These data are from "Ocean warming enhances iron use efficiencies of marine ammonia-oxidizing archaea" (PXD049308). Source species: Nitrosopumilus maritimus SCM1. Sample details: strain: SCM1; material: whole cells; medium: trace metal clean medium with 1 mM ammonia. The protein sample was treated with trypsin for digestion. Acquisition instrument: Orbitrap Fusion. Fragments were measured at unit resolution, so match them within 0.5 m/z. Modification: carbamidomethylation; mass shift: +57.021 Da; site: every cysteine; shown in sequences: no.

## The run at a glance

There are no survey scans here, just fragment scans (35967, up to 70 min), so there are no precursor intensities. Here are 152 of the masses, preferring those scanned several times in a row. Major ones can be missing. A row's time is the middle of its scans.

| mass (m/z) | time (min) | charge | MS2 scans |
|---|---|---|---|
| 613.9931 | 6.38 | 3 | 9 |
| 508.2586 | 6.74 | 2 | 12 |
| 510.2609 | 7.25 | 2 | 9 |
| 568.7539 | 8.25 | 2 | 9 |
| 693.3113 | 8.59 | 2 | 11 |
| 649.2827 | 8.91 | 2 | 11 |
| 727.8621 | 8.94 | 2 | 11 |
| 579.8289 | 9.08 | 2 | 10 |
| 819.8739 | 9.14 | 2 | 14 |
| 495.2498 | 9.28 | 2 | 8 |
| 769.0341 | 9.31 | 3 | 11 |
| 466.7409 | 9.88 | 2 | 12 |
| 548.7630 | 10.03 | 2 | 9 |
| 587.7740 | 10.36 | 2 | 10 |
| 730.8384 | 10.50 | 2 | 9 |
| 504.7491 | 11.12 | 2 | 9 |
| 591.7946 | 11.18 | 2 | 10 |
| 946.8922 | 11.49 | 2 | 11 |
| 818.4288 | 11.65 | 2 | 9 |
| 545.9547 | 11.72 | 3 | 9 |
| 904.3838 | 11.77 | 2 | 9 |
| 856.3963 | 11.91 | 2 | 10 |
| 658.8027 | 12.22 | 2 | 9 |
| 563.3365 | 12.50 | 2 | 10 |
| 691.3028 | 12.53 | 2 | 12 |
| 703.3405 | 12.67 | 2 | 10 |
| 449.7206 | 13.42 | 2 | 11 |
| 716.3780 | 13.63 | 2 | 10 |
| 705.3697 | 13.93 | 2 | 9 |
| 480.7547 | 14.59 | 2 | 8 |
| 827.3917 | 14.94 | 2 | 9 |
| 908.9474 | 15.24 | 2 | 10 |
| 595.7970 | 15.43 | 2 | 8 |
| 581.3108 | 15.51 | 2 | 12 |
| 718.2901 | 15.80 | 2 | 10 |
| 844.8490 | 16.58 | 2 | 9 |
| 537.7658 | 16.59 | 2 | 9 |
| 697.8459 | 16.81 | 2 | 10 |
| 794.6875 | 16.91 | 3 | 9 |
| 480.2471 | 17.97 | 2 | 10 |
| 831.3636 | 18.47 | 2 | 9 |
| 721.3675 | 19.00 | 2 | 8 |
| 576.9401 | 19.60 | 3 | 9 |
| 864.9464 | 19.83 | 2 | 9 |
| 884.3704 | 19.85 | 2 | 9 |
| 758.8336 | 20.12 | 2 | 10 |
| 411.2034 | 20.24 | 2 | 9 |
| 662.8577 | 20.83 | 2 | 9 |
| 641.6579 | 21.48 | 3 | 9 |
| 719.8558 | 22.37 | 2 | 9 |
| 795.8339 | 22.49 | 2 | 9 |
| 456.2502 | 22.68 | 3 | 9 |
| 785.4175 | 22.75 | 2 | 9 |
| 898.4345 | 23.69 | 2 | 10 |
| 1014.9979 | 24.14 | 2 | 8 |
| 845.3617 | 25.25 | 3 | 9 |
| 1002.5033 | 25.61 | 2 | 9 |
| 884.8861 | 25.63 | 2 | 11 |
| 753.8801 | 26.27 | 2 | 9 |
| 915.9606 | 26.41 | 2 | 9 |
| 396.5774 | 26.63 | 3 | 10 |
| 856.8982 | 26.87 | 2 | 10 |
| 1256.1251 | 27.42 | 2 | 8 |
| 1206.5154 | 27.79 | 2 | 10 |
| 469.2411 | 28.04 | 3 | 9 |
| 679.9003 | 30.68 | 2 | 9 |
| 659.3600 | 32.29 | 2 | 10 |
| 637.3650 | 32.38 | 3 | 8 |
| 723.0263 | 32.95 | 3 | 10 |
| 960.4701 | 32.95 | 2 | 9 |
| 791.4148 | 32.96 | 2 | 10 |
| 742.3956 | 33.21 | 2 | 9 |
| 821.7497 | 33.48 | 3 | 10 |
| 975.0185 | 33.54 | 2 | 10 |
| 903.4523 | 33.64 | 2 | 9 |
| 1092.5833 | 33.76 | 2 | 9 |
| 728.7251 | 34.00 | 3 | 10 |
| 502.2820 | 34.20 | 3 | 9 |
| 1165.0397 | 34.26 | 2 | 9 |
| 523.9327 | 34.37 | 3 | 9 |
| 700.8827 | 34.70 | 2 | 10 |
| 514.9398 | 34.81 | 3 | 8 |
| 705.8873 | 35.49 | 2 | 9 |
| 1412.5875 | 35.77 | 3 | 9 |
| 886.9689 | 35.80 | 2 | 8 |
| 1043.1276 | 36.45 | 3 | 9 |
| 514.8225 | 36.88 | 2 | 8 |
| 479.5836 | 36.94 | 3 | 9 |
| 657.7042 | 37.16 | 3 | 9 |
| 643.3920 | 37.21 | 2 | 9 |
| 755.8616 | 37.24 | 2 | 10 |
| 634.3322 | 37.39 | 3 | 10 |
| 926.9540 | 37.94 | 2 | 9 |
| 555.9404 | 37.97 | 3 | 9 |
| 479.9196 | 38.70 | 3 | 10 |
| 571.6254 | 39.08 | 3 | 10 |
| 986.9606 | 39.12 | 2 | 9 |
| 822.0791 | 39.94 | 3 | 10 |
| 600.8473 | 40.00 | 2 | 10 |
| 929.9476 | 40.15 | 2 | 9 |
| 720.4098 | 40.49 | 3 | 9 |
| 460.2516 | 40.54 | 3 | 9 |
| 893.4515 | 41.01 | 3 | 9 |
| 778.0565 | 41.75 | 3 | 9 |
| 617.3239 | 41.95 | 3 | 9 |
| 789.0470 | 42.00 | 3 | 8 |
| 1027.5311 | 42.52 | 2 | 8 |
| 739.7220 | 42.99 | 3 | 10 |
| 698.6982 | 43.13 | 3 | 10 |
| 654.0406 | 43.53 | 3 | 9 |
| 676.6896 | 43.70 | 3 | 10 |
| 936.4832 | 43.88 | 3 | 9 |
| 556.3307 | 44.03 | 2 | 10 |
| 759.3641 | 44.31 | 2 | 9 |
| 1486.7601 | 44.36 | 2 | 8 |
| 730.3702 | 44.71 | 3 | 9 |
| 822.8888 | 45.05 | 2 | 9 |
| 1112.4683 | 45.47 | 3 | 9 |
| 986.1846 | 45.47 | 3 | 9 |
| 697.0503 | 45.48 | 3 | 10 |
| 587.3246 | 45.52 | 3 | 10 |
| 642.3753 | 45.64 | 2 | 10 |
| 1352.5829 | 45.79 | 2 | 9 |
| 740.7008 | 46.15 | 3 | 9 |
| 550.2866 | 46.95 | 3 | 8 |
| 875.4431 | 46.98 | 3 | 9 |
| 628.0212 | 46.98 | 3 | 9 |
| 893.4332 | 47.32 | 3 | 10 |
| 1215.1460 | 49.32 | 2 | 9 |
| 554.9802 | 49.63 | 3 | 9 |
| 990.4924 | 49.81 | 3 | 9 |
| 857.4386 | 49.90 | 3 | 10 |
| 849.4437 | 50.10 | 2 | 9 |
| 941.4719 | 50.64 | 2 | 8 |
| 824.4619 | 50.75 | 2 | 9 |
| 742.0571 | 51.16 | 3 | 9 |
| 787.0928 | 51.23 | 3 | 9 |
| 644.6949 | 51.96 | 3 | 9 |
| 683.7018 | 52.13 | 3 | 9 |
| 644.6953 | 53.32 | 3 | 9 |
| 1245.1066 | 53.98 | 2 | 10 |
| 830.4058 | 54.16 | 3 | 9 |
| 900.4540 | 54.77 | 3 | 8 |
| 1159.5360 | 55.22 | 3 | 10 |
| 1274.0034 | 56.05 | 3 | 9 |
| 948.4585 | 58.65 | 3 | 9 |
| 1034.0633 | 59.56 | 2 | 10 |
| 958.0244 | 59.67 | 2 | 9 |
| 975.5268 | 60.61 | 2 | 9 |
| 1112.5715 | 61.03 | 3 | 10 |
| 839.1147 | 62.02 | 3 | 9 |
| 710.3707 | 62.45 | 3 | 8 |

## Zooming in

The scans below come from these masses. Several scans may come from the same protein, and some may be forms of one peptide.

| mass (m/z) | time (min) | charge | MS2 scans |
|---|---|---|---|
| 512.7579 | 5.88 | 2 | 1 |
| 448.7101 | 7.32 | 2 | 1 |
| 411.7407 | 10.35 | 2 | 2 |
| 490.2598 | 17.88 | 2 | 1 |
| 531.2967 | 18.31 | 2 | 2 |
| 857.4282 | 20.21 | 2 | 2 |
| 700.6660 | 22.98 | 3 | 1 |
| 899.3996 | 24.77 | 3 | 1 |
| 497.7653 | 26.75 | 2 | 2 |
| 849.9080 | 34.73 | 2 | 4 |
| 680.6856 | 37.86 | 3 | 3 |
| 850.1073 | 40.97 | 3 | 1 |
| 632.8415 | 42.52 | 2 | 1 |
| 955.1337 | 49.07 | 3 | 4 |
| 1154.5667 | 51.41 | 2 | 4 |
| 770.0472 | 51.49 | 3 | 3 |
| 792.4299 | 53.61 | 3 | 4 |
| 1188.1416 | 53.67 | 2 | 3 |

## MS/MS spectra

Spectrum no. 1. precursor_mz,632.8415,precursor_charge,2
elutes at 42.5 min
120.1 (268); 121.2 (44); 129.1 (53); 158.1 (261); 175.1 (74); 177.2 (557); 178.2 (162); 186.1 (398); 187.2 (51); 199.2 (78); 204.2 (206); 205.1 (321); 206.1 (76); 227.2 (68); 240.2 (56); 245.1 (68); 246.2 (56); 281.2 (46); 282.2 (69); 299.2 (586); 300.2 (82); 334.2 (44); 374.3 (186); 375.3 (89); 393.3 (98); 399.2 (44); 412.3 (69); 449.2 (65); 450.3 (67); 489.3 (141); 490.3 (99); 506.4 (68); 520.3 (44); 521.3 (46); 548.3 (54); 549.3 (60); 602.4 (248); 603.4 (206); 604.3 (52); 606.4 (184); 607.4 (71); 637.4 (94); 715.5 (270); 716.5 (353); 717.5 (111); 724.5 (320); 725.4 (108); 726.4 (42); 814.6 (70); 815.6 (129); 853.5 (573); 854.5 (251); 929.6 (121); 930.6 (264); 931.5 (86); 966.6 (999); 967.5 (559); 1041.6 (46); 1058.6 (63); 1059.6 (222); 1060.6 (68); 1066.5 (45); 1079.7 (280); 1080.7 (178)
Likeliest peptide: NAILESMIFAR [high]
Peak identities:
120.1: imm F
158.1: a2 or y1-NH3
175.1: y1
186.1: b2
246.2: y2
281.2: b3-H2O
282.2: b3-NH3
299.2: b3
393.3: y3
412.3: b4
489.3: y4-NH3
506.4: y4
637.4: y5
724.5: y6
725.4: y6+i
853.5: y7
854.5: y7+i
966.6: y8
967.5: y8+i
1079.7: y9
1080.7: y9+i

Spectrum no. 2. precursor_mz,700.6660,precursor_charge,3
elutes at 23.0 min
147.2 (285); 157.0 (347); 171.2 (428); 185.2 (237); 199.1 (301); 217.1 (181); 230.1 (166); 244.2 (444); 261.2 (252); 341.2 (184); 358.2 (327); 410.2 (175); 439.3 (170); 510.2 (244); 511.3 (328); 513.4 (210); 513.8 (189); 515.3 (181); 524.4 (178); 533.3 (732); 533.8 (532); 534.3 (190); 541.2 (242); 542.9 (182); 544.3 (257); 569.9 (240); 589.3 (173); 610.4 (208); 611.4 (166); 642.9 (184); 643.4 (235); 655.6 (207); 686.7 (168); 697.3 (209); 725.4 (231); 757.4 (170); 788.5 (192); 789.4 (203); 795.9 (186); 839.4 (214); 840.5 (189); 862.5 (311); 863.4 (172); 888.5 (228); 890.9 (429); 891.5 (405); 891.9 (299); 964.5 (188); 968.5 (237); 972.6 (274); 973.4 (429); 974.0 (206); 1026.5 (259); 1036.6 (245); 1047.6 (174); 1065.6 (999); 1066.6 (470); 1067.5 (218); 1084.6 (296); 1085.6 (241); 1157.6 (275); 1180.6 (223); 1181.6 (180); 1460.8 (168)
Likeliest peptide: VVATGLSEYDPENSQAYEK [high]
Peak identities:
147.2: y1
171.2: a2
199.1: b2
410.2: b5-H2O
439.3: y3
510.2: y4
513.4: a6
524.4: y9-H2O(2+) or b6-NH3
533.3: y9(2+)
541.2: b6
610.4: b7-H2O
725.4: y6
757.4: b8
795.9: b15(2+)
839.4: y7
968.5: y8
1065.6: y9
1066.6: y9+i
1180.6: y10
1181.6: y10+i

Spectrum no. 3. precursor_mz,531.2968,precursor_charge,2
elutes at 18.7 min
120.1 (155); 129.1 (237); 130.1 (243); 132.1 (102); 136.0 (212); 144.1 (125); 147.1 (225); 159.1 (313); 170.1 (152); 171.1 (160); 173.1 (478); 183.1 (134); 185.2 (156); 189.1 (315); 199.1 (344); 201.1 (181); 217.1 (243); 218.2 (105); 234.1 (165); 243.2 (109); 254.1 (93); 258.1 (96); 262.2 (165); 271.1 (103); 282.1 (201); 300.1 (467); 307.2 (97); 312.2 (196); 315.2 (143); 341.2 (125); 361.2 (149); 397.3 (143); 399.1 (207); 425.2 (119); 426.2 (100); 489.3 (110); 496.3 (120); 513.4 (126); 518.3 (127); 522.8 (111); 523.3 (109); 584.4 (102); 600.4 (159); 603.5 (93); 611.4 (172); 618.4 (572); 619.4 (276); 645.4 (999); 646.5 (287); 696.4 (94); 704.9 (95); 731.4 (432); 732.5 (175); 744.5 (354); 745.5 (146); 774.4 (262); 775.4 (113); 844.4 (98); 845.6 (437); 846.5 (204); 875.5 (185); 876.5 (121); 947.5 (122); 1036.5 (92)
Likeliest peptide: DTTVISNLAK [high]
Peak identities:
129.1: y1-H2O
130.1: y1-NH3
147.1: y1
189.1: a2
199.1: b2-H2O
201.1: y2-NH3
217.1: b2
218.2: y2
300.1: b3-H2O
399.1: b4-H2O
645.4: y6
646.5: y6+i
731.4: b7
732.5: b7+i
744.5: y7
745.5: y7+i
844.4: b8
845.6: y8
846.5: y8+i

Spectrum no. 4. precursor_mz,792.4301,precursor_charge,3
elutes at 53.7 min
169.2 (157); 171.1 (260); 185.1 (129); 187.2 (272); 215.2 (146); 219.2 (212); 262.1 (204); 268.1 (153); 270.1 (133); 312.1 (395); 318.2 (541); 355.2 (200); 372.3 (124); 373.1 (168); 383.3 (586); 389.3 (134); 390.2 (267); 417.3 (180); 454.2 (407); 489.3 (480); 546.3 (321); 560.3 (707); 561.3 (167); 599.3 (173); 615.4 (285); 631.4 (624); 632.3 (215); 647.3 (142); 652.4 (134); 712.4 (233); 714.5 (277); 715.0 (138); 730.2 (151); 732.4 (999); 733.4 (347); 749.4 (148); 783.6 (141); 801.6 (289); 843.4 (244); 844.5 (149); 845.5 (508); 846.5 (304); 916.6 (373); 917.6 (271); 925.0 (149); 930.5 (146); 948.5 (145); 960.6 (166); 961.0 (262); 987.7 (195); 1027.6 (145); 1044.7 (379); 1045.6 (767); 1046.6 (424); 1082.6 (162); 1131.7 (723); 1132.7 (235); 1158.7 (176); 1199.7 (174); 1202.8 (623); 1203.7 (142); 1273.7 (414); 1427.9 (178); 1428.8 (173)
Likeliest peptide: AVFVETTISPATIEALTAAVQDK [high]
Peak identities:
171.1: b2
262.1: y2
318.2: b3
372.3: y3-H2O
389.3: a4
390.2: y3
417.3: b4
489.3: y4
546.3: b5
560.3: y5
561.3: y5+i
631.4: y6
632.3: y6+i
647.3: b6
714.5: y14(2+)
732.4: y7
733.4: y7+i
843.4: b8-H2O
844.5: b8-H2O+i
845.5: y8
846.5: y8+i
916.6: y9
917.6: y9+i
930.5: b9-H2O
948.5: b9
1027.6: b10-H2O or y10-H2O
1045.6: y10 or b10
1158.7: y11
1199.7: b12-H2O
1427.9: y14
1428.8: y14+i

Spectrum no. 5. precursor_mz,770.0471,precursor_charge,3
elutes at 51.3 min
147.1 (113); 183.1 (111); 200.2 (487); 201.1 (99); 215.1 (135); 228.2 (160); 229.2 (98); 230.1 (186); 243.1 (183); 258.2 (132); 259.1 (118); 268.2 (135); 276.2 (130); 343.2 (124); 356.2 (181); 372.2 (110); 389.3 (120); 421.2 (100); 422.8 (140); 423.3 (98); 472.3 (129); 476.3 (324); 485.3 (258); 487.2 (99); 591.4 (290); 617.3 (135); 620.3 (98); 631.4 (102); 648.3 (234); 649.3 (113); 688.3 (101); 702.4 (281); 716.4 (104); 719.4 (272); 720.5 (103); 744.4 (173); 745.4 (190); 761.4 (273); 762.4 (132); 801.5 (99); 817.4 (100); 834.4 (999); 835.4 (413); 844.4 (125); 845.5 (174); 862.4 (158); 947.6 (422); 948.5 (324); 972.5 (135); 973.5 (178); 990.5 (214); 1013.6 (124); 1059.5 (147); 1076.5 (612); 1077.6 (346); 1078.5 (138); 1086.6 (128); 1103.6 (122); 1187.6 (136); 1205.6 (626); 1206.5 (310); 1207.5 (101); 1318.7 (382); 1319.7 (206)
Likeliest peptide: NLQEYLTQLEELDQDSLEK [high]
Peak identities:
147.1: y1
200.2: a2
228.2: b2
258.2: y2-H2O
276.2: y2
356.2: b3
372.2: y3-NH3
389.3: y3
476.3: y4
485.3: b4
591.4: y5
620.3: a5
648.3: b5
649.3: b5+i
702.4: y6-NH3
719.4: y6
720.5: y6+i
744.4: b6-NH3
761.4: b6
762.4: b6+i
817.4: y7-NH3
834.4: y7
835.4: y7+i
844.4: b7-H2O
845.5: b7-NH3
862.4: b7
947.6: y8
948.5: y8+i
972.5: b8-H2O
973.5: b8-NH3
990.5: b8
1059.5: y9-NH3
1076.5: y9
1077.6: y9+i
1086.6: b9-NH3
1103.6: b9
1187.6: y10-H2O
1205.6: y10
1206.5: y10+i
1318.7: y11
1319.7: y11+i

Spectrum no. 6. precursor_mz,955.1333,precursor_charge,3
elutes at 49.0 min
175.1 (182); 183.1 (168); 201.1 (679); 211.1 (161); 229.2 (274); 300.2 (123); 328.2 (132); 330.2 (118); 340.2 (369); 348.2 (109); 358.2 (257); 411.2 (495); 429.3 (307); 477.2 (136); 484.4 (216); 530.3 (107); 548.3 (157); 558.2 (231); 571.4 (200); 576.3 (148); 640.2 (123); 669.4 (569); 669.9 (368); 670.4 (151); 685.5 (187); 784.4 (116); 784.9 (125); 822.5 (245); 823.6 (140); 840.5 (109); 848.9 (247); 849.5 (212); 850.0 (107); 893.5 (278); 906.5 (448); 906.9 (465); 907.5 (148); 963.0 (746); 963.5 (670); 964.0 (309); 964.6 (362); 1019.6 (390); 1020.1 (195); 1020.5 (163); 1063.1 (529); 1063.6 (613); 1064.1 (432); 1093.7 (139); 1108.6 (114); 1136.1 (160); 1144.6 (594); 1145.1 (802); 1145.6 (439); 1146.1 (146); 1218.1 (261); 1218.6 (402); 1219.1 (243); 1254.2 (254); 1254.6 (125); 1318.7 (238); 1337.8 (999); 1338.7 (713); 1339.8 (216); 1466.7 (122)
Likeliest peptide: EVEAFYSILDETEPFEAAHNSPLVR [high]
Peak identities:
175.1: y1
201.1: a2
211.1: b2-H2O
229.2: b2
330.2: a3
340.2: b3-H2O
358.2: b3
411.2: b4-H2O
429.3: b4
484.4: y4
558.2: b5-H2O
571.4: y5
576.3: b5
669.4: y12(2+)
685.5: y6
784.4: y14(2+)
822.5: y7
823.6: y7+i
848.9: y15(2+)
893.5: y8
906.5: y16(2+)
963.0: y17(2+)
964.6: y9
1019.6: y18(2+)
1063.1: y19(2+)
1093.7: y10
1144.6: y20(2+)
1218.1: y21(2+)
1337.8: y12
1338.7: y12+i
1466.7: y13

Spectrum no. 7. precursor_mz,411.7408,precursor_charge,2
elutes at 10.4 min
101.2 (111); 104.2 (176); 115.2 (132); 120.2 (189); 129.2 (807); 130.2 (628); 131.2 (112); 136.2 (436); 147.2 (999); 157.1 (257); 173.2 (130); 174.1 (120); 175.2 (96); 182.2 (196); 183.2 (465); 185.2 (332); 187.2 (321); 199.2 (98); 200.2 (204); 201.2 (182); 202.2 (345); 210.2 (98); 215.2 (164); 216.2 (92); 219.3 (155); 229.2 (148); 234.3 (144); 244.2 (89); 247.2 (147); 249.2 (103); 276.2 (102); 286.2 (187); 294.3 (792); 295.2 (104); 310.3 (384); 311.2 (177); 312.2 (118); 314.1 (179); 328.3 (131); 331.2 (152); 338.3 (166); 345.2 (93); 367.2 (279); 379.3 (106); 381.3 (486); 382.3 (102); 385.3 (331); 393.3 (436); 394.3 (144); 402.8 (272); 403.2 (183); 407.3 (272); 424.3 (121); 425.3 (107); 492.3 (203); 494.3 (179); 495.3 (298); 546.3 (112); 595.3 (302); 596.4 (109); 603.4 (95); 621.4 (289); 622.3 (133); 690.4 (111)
Likeliest peptide: QVTIAYK [fairly high] or KALEAYK [very low]
Another sequence also explains some of the peaks.
Peak identities under the best match:
101.2: a1
129.2: y1-H2O
136.2: imm Y
147.2: y1
200.2: a2
210.2: b2-H2O
310.3: y2
381.3: y3
382.3: y3+i
402.8: p-H2O(2+)
424.3: b4-H2O
494.3: y4
495.3: b5-H2O
595.3: y5
596.4: y5+i

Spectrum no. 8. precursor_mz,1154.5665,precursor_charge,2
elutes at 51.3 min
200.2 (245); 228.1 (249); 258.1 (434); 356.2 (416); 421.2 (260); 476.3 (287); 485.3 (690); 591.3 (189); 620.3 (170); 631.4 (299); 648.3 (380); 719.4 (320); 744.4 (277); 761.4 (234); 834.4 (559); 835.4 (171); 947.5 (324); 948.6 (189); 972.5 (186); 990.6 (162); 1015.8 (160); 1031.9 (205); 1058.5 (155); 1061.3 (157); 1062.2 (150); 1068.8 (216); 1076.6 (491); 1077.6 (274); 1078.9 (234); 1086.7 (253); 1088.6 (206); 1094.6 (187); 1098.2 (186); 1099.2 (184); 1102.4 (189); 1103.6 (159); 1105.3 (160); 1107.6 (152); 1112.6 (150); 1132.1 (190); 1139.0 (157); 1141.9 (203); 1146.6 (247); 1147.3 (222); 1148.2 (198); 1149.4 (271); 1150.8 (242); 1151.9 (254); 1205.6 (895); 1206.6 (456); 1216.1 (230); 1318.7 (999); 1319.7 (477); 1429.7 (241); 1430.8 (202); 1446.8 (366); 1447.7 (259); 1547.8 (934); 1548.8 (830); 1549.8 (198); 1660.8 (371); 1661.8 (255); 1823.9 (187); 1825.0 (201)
Same neutral mass as scan 5, in a different charge state and at about the same time. Recurring here: that scan's y4, y5, y6, y7, y8, y9, y10 and y11.
Likeliest peptide: NLQEYLTQLEELDQDSLEK [high]
Peak identities:
200.2: a2
228.1: b2
356.2: b3
476.3: y4
485.3: b4
591.3: y5
620.3: a5
631.4: b5-NH3
648.3: b5
719.4: y6
744.4: b6-NH3
761.4: b6
834.4: y7
835.4: y7+i
947.5: y8
948.6: y8+i
972.5: b8-H2O
990.6: b8
1058.5: y9-H2O
1076.6: y9
1077.6: y9+i
1086.7: b9-NH3
1088.6: y18-H2O(2+)
1205.6: y10
1206.6: y10+i
1318.7: y11
1319.7: y11+i
1429.7: y12-NH3
1430.8: y12-NH3+i
1446.8: y12
1447.7: y12+i
1547.8: y13
1548.8: y13+i
1660.8: y14
1661.8: y14+i
1823.9: y15
1825.0: y15+i

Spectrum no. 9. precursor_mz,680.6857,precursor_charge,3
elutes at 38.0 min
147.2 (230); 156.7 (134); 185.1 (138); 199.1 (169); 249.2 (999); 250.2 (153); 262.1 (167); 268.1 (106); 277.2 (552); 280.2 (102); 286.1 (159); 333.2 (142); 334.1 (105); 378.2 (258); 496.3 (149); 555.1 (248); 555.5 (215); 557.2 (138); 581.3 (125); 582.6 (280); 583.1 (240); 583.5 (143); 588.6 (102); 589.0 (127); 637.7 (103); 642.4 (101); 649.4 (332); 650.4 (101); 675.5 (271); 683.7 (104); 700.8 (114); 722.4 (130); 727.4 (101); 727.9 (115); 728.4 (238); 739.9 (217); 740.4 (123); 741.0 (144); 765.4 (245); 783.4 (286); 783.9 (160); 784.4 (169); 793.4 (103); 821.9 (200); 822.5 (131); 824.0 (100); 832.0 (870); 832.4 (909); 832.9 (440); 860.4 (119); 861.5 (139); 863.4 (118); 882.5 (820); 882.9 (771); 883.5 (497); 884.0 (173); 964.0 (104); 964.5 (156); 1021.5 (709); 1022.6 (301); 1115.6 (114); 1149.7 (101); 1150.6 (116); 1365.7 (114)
Likeliest peptide: LYTPSLSEKPMAEFLADK [high]
Peak identities:
147.2: y1
249.2: a2
262.1: y2
277.2: b2
333.2: y3
378.2: b3
555.1: y15(3+)
589.0: y16(3+)
675.5: b6
683.7: y12(2+)
722.4: y6
739.9: y13(2+)
783.4: y14(2+)
793.4: y7
832.0: y15(2+)
863.4: a8
882.5: y16(2+)
964.0: y17(2+)
1021.5: y9
1022.6: y9+i
1149.7: y10
1365.7: y12

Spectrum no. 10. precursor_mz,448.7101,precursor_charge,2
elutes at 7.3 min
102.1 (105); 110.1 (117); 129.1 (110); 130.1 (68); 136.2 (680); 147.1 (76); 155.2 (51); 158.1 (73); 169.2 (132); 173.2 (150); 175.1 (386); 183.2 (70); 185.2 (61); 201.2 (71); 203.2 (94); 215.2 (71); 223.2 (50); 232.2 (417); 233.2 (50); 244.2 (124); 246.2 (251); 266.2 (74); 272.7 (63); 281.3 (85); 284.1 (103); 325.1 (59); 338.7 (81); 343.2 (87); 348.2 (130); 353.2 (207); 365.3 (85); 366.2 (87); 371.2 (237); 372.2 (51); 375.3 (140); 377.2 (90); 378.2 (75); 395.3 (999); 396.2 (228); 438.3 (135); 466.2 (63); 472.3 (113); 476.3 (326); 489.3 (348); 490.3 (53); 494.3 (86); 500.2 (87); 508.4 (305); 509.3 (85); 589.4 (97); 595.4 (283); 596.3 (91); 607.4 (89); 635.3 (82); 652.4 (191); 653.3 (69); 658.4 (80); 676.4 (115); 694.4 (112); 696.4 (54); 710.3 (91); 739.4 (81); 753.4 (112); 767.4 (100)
Likeliest peptide: EGDSLYGR [high]
Peak identities:
102.1: a1
136.2: imm Y
158.1: y1-NH3
169.2: b2-H2O
175.1: y1
215.2: y2-NH3
232.2: y2
284.1: b3-H2O
371.2: b4-H2O
372.2: b4-H2O+i
377.2: y3-H2O
395.3: y3
396.2: y3+i
508.4: y4
509.3: y4+i
595.4: y5
596.3: y5+i
710.3: y6
767.4: y7

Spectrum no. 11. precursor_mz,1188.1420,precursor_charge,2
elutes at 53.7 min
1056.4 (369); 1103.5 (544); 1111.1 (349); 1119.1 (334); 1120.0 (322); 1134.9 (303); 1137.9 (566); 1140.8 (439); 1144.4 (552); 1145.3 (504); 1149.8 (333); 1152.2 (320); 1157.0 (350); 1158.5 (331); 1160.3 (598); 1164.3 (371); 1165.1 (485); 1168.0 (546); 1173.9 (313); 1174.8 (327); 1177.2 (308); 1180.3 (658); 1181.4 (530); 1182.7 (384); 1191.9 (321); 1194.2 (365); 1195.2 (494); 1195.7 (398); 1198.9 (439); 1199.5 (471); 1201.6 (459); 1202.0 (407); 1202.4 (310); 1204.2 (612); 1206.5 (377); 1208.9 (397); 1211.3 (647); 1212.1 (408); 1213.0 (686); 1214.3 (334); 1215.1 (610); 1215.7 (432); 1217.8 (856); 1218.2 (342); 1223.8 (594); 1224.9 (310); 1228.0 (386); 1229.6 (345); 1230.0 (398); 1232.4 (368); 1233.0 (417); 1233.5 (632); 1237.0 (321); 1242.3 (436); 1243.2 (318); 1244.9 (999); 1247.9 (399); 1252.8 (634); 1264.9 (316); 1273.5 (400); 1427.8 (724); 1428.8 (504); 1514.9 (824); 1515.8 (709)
Likeliest peptide: AVFVETTISPATIEALTAAVQDK [low]
Peak identities:
1158.5: y11
1427.8: y14
1428.8: y14+i
1514.9: y15
1515.8: y15+i

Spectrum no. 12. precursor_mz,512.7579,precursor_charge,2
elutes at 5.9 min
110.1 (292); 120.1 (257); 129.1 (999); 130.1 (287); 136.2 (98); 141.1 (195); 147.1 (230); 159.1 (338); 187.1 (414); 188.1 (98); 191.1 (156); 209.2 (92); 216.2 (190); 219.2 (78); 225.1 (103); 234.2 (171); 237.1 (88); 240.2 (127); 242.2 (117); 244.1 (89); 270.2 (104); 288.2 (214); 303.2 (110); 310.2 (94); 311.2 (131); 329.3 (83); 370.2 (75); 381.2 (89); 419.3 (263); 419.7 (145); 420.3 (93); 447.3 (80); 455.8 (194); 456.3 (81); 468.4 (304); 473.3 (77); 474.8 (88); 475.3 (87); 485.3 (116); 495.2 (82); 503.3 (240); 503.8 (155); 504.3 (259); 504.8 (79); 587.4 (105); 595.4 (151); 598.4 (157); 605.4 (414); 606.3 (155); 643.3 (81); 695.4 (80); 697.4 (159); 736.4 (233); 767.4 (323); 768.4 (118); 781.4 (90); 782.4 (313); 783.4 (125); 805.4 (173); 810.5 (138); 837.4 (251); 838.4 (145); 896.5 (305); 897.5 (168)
Likeliest peptide: unidentified

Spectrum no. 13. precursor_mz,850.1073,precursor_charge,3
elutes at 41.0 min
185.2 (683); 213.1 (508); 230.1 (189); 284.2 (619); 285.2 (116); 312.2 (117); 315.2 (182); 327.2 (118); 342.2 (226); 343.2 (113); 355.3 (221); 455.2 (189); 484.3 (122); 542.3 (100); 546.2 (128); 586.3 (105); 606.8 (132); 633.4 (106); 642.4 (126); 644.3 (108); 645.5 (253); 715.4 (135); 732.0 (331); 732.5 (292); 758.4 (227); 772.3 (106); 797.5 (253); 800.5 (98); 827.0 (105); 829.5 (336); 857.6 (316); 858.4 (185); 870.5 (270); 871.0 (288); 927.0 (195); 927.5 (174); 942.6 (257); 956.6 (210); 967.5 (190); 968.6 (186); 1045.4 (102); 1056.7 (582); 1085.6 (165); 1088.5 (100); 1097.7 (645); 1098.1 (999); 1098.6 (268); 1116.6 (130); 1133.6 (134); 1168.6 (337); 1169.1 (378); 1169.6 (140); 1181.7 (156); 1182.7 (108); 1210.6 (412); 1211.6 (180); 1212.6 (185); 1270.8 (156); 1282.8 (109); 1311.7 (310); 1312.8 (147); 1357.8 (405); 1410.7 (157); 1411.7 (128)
Likeliest peptide: LVAAPDEISLEVTPHDIVQQMDK [fairly high]
Peak identities:
185.2: a2
213.1: b2
284.2: b3
327.2: a4
355.3: b4
732.0: y19(3+)
827.0: y14(2+)
870.5: y15(2+)
927.0: y16(2+)
1088.5: y19-H2O(2+)
1097.7: y19(2+)
1168.6: y21(2+)
1210.6: y10
1211.6: y10+i
1311.7: y11
1312.8: y11+i
1410.7: y12
1411.7: y12+i

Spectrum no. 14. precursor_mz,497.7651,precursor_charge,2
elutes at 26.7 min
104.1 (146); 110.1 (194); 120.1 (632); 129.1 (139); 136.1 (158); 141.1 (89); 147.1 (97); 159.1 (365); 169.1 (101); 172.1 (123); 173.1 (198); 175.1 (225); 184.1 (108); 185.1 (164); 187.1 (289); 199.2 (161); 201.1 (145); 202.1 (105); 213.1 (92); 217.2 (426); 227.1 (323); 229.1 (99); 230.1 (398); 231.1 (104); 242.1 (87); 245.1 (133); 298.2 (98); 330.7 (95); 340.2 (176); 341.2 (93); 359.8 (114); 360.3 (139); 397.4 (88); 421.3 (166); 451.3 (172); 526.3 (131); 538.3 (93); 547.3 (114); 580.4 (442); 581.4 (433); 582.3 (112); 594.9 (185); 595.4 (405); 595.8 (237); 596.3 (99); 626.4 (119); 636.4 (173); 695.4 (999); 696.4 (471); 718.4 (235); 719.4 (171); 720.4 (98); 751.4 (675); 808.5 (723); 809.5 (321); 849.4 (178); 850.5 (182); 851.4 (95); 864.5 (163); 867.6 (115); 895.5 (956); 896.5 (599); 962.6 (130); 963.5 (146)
Likeliest peptide: VSIDEYLR [high]
Peak identities:
136.1: imm Y
159.1: a2
169.1: b2-H2O
175.1: y1
187.1: b2
451.3: y3
526.3: b5-H2O
580.4: y4
695.4: y5
696.4: y5+i
808.5: y6
809.5: y6+i
895.5: y7
896.5: y7+i

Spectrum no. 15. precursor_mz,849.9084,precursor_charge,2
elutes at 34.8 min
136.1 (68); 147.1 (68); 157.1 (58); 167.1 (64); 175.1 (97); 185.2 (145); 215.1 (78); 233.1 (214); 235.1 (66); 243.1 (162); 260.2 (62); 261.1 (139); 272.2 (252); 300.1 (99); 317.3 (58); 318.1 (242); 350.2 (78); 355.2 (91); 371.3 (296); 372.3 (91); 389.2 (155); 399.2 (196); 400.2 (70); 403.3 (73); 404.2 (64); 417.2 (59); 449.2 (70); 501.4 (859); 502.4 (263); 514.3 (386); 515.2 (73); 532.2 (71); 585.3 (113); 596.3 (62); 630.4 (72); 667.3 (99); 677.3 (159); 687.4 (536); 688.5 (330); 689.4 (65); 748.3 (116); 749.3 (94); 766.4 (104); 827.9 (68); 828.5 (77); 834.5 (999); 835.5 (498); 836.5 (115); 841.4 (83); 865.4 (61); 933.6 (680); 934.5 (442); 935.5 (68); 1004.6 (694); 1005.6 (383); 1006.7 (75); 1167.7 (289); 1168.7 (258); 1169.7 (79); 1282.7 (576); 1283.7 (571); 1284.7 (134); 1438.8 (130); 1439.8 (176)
Likeliest peptide: EMGVDYAVFGEPSGIK [high]
Peak identities:
136.1: imm Y
147.1: y1
233.1: a2
243.1: b2-H2O
260.2: y2
261.1: b2
300.1: b3-H2O
317.3: y3
318.1: b3
389.2: a4
399.2: b4-H2O
417.2: b4
501.4: y5
502.4: y5+i
514.3: b5-H2O
532.2: b5
630.4: y6
667.3: a6
677.3: b6-H2O
687.4: y7
748.3: b7-H2O
766.4: b7
834.5: y8
835.5: y8+i
865.4: b8
933.6: y9
934.5: y9+i
1004.6: y10
1005.6: y10+i
1167.7: y11
1168.7: y11+i
1282.7: y12
1283.7: y12+i
1438.8: y14
1439.8: b14

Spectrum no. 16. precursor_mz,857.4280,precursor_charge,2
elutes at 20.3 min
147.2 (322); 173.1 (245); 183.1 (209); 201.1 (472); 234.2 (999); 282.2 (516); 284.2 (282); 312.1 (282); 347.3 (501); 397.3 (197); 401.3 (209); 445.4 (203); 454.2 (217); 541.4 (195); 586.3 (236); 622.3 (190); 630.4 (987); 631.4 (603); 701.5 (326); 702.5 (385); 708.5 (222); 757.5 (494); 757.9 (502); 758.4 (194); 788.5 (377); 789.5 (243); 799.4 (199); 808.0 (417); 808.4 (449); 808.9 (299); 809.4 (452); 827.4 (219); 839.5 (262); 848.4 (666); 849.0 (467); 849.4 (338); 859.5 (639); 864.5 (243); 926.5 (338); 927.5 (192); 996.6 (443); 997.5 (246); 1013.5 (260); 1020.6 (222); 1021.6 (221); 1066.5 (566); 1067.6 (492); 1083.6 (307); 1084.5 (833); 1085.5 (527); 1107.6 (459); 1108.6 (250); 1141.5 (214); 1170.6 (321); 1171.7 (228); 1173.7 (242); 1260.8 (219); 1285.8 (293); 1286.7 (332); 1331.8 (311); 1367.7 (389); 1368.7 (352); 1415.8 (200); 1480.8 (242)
Likeliest peptide: VTVEDSSHASAPWLSK [high]
Peak identities:
147.2: y1
173.1: a2
183.1: b2-H2O
201.1: b2
234.2: y2
282.2: b3-H2O
347.3: y3
401.3: a4
630.4: y5
701.5: y6
757.5: y14(2+)
788.5: y7
789.5: y7+i
808.0: y15(2+)
827.4: a8
848.4: p-H2O(2+)
859.5: y8
926.5: b9
927.5: b9+i
996.6: y9
997.5: y9+i
1013.5: b10
1066.5: b11-H2O
1083.6: y10
1084.5: b11
1085.5: b11+i
1170.6: y11
1171.7: y11+i
1285.8: y12
1367.7: b13
1368.7: b13+i
1480.8: b14

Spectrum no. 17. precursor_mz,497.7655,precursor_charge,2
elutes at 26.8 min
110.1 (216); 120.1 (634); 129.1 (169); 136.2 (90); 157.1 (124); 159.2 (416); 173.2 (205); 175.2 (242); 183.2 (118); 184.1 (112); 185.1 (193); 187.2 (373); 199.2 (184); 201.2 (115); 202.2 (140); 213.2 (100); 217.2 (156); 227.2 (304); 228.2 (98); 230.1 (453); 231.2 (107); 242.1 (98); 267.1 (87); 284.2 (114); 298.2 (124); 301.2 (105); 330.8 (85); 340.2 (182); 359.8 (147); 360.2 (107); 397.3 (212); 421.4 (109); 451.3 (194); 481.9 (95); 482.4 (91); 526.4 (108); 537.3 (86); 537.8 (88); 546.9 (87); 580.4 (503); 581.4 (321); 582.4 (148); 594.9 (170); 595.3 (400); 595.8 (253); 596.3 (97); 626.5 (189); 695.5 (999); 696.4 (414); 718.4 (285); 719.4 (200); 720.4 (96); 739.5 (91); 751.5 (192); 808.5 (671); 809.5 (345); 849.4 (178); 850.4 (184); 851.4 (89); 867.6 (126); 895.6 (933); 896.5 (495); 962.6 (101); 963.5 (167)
Same precursor as scan 14 and at about the same time. The peaks in common include scan 14's b2, y1, y3, y4, y5, y6 and y7.
Likeliest peptide: VSIDEYLR [high]
Peak identities:
136.2: imm Y
159.2: a2
175.2: y1
187.2: b2
397.3: b4-H2O
451.3: y3
526.4: b5-H2O
580.4: y4
695.5: y5
696.4: y5+i
808.5: y6
809.5: y6+i
895.6: y7
896.5: y7+i

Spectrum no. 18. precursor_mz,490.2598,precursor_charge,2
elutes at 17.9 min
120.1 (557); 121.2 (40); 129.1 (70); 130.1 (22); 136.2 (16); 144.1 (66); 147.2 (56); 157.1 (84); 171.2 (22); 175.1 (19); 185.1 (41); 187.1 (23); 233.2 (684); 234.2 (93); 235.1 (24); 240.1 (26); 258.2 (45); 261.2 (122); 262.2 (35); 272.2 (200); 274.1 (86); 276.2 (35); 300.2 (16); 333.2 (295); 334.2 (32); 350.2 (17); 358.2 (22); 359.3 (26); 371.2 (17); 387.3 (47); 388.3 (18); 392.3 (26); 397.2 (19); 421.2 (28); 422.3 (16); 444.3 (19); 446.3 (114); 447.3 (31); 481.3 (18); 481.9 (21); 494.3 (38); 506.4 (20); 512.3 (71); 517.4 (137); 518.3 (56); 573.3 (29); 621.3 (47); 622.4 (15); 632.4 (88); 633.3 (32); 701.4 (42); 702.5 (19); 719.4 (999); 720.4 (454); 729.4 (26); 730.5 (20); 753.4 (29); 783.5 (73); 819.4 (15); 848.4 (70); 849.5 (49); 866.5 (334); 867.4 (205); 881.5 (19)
Likeliest peptide: LFSDAIGEK [high]
Peak identities:
120.1: imm F
129.1: y1-H2O
147.2: y1
233.2: a2
258.2: y2-H2O
261.2: b2
276.2: y2
333.2: y3
446.3: y4
447.3: y4+i
517.4: y5
518.3: y5+i
632.4: y6
633.3: y6+i
701.4: y7-H2O
719.4: y7
720.4: y7+i
848.4: y8-H2O
866.5: y8
867.4: y8+i

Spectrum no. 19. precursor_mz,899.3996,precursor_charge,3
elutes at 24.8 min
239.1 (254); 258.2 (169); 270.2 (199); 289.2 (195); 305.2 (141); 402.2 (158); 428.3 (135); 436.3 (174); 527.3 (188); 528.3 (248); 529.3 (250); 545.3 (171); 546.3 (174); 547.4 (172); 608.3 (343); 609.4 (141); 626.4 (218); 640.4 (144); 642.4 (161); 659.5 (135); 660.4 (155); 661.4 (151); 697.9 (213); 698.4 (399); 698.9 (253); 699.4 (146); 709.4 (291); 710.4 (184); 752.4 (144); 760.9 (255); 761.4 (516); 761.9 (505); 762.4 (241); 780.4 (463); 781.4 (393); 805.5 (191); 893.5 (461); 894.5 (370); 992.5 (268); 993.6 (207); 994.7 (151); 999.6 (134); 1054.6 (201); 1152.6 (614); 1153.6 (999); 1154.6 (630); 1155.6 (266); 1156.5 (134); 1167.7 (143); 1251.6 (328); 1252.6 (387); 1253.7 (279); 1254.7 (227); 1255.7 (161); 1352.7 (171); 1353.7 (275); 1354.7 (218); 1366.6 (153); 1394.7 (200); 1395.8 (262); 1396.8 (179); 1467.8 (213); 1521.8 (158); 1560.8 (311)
Likeliest peptide: no reliable match

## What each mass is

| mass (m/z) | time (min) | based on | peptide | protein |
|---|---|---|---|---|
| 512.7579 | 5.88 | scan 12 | unlabelled | - |
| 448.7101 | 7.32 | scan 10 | EGDSLYGR | lysK |
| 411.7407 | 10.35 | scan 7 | QVTIAYK | lysK |
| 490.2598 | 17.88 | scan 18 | LFSDAIGEK | Periplasmic solute binding protein (A9A440) |
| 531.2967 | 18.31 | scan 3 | DTTVISNLAK | Poly(3-hydroxyalkanoate) polymerase subunit PhaC (A9A3F5) |
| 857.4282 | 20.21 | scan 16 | VTVEDSSHASAPWLSK | lysK |
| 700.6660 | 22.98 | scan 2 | VVATGLSEYDPENSQAYEK | Periplasmic solute binding protein (A9A440) |
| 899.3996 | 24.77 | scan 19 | unlabelled | - |
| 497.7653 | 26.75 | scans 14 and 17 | VSIDEYLR | lysK |
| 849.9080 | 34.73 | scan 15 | EMGVDYAVFGEPSGIK | lysK |
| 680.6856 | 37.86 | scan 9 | LYTPSLSEKPMAEFLADK | lysK |
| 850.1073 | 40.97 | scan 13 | LVAAPDEISLEVTPHDIVQQMDK | Poly(3-hydroxyalkanoate) polymerase subunit PhaC (A9A3F5) |
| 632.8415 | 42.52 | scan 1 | NAILESMIFAR | lysK |
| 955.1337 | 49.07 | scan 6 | EVEAFYSILDETEPFEAAHNSPLVR | lysK |
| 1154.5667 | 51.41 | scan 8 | NLQEYLTQLEELDQDSLEK | Periplasmic solute binding protein (A9A440) |
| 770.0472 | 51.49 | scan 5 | NLQEYLTQLEELDQDSLEK | Periplasmic solute binding protein (A9A440) |
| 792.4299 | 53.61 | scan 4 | AVFVETTISPATIEALTAAVQDK | Periplasmic solute binding protein (A9A440) |
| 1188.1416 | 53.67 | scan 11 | AVFVETTISPATIEALTAAVQDK (uncertain) | Periplasmic solute binding protein (A9A440), if the peptide is right |

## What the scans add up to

- Scans 1, 6, 7, 9, 10, 14, 15, 16 and 17: 8 peptides of Putative [LysW]-lysine/[LysW]-ornithine hydrolase (lysK, A9A1L3). These scans cover residues 22-39, 85-92, 140-162, 171-197, 269-293 and 347-354 of its 375 residues.
- Scans 2, 4, 5, 8 and 18: 4 peptides of Periplasmic solute binding protein (Nmar_0328, A9A440). These scans cover residues 163-200, 260-282 and 292-300 of its 323 residues. Scan 11 may belong here too.
- Scans 3 and 13: 2 peptides of Poly(3-hydroxyalkanoate) polymerase subunit PhaC (Nmar_0991, A9A3F5). These scans cover residues 28-50 and 179-188 of its 354 residues.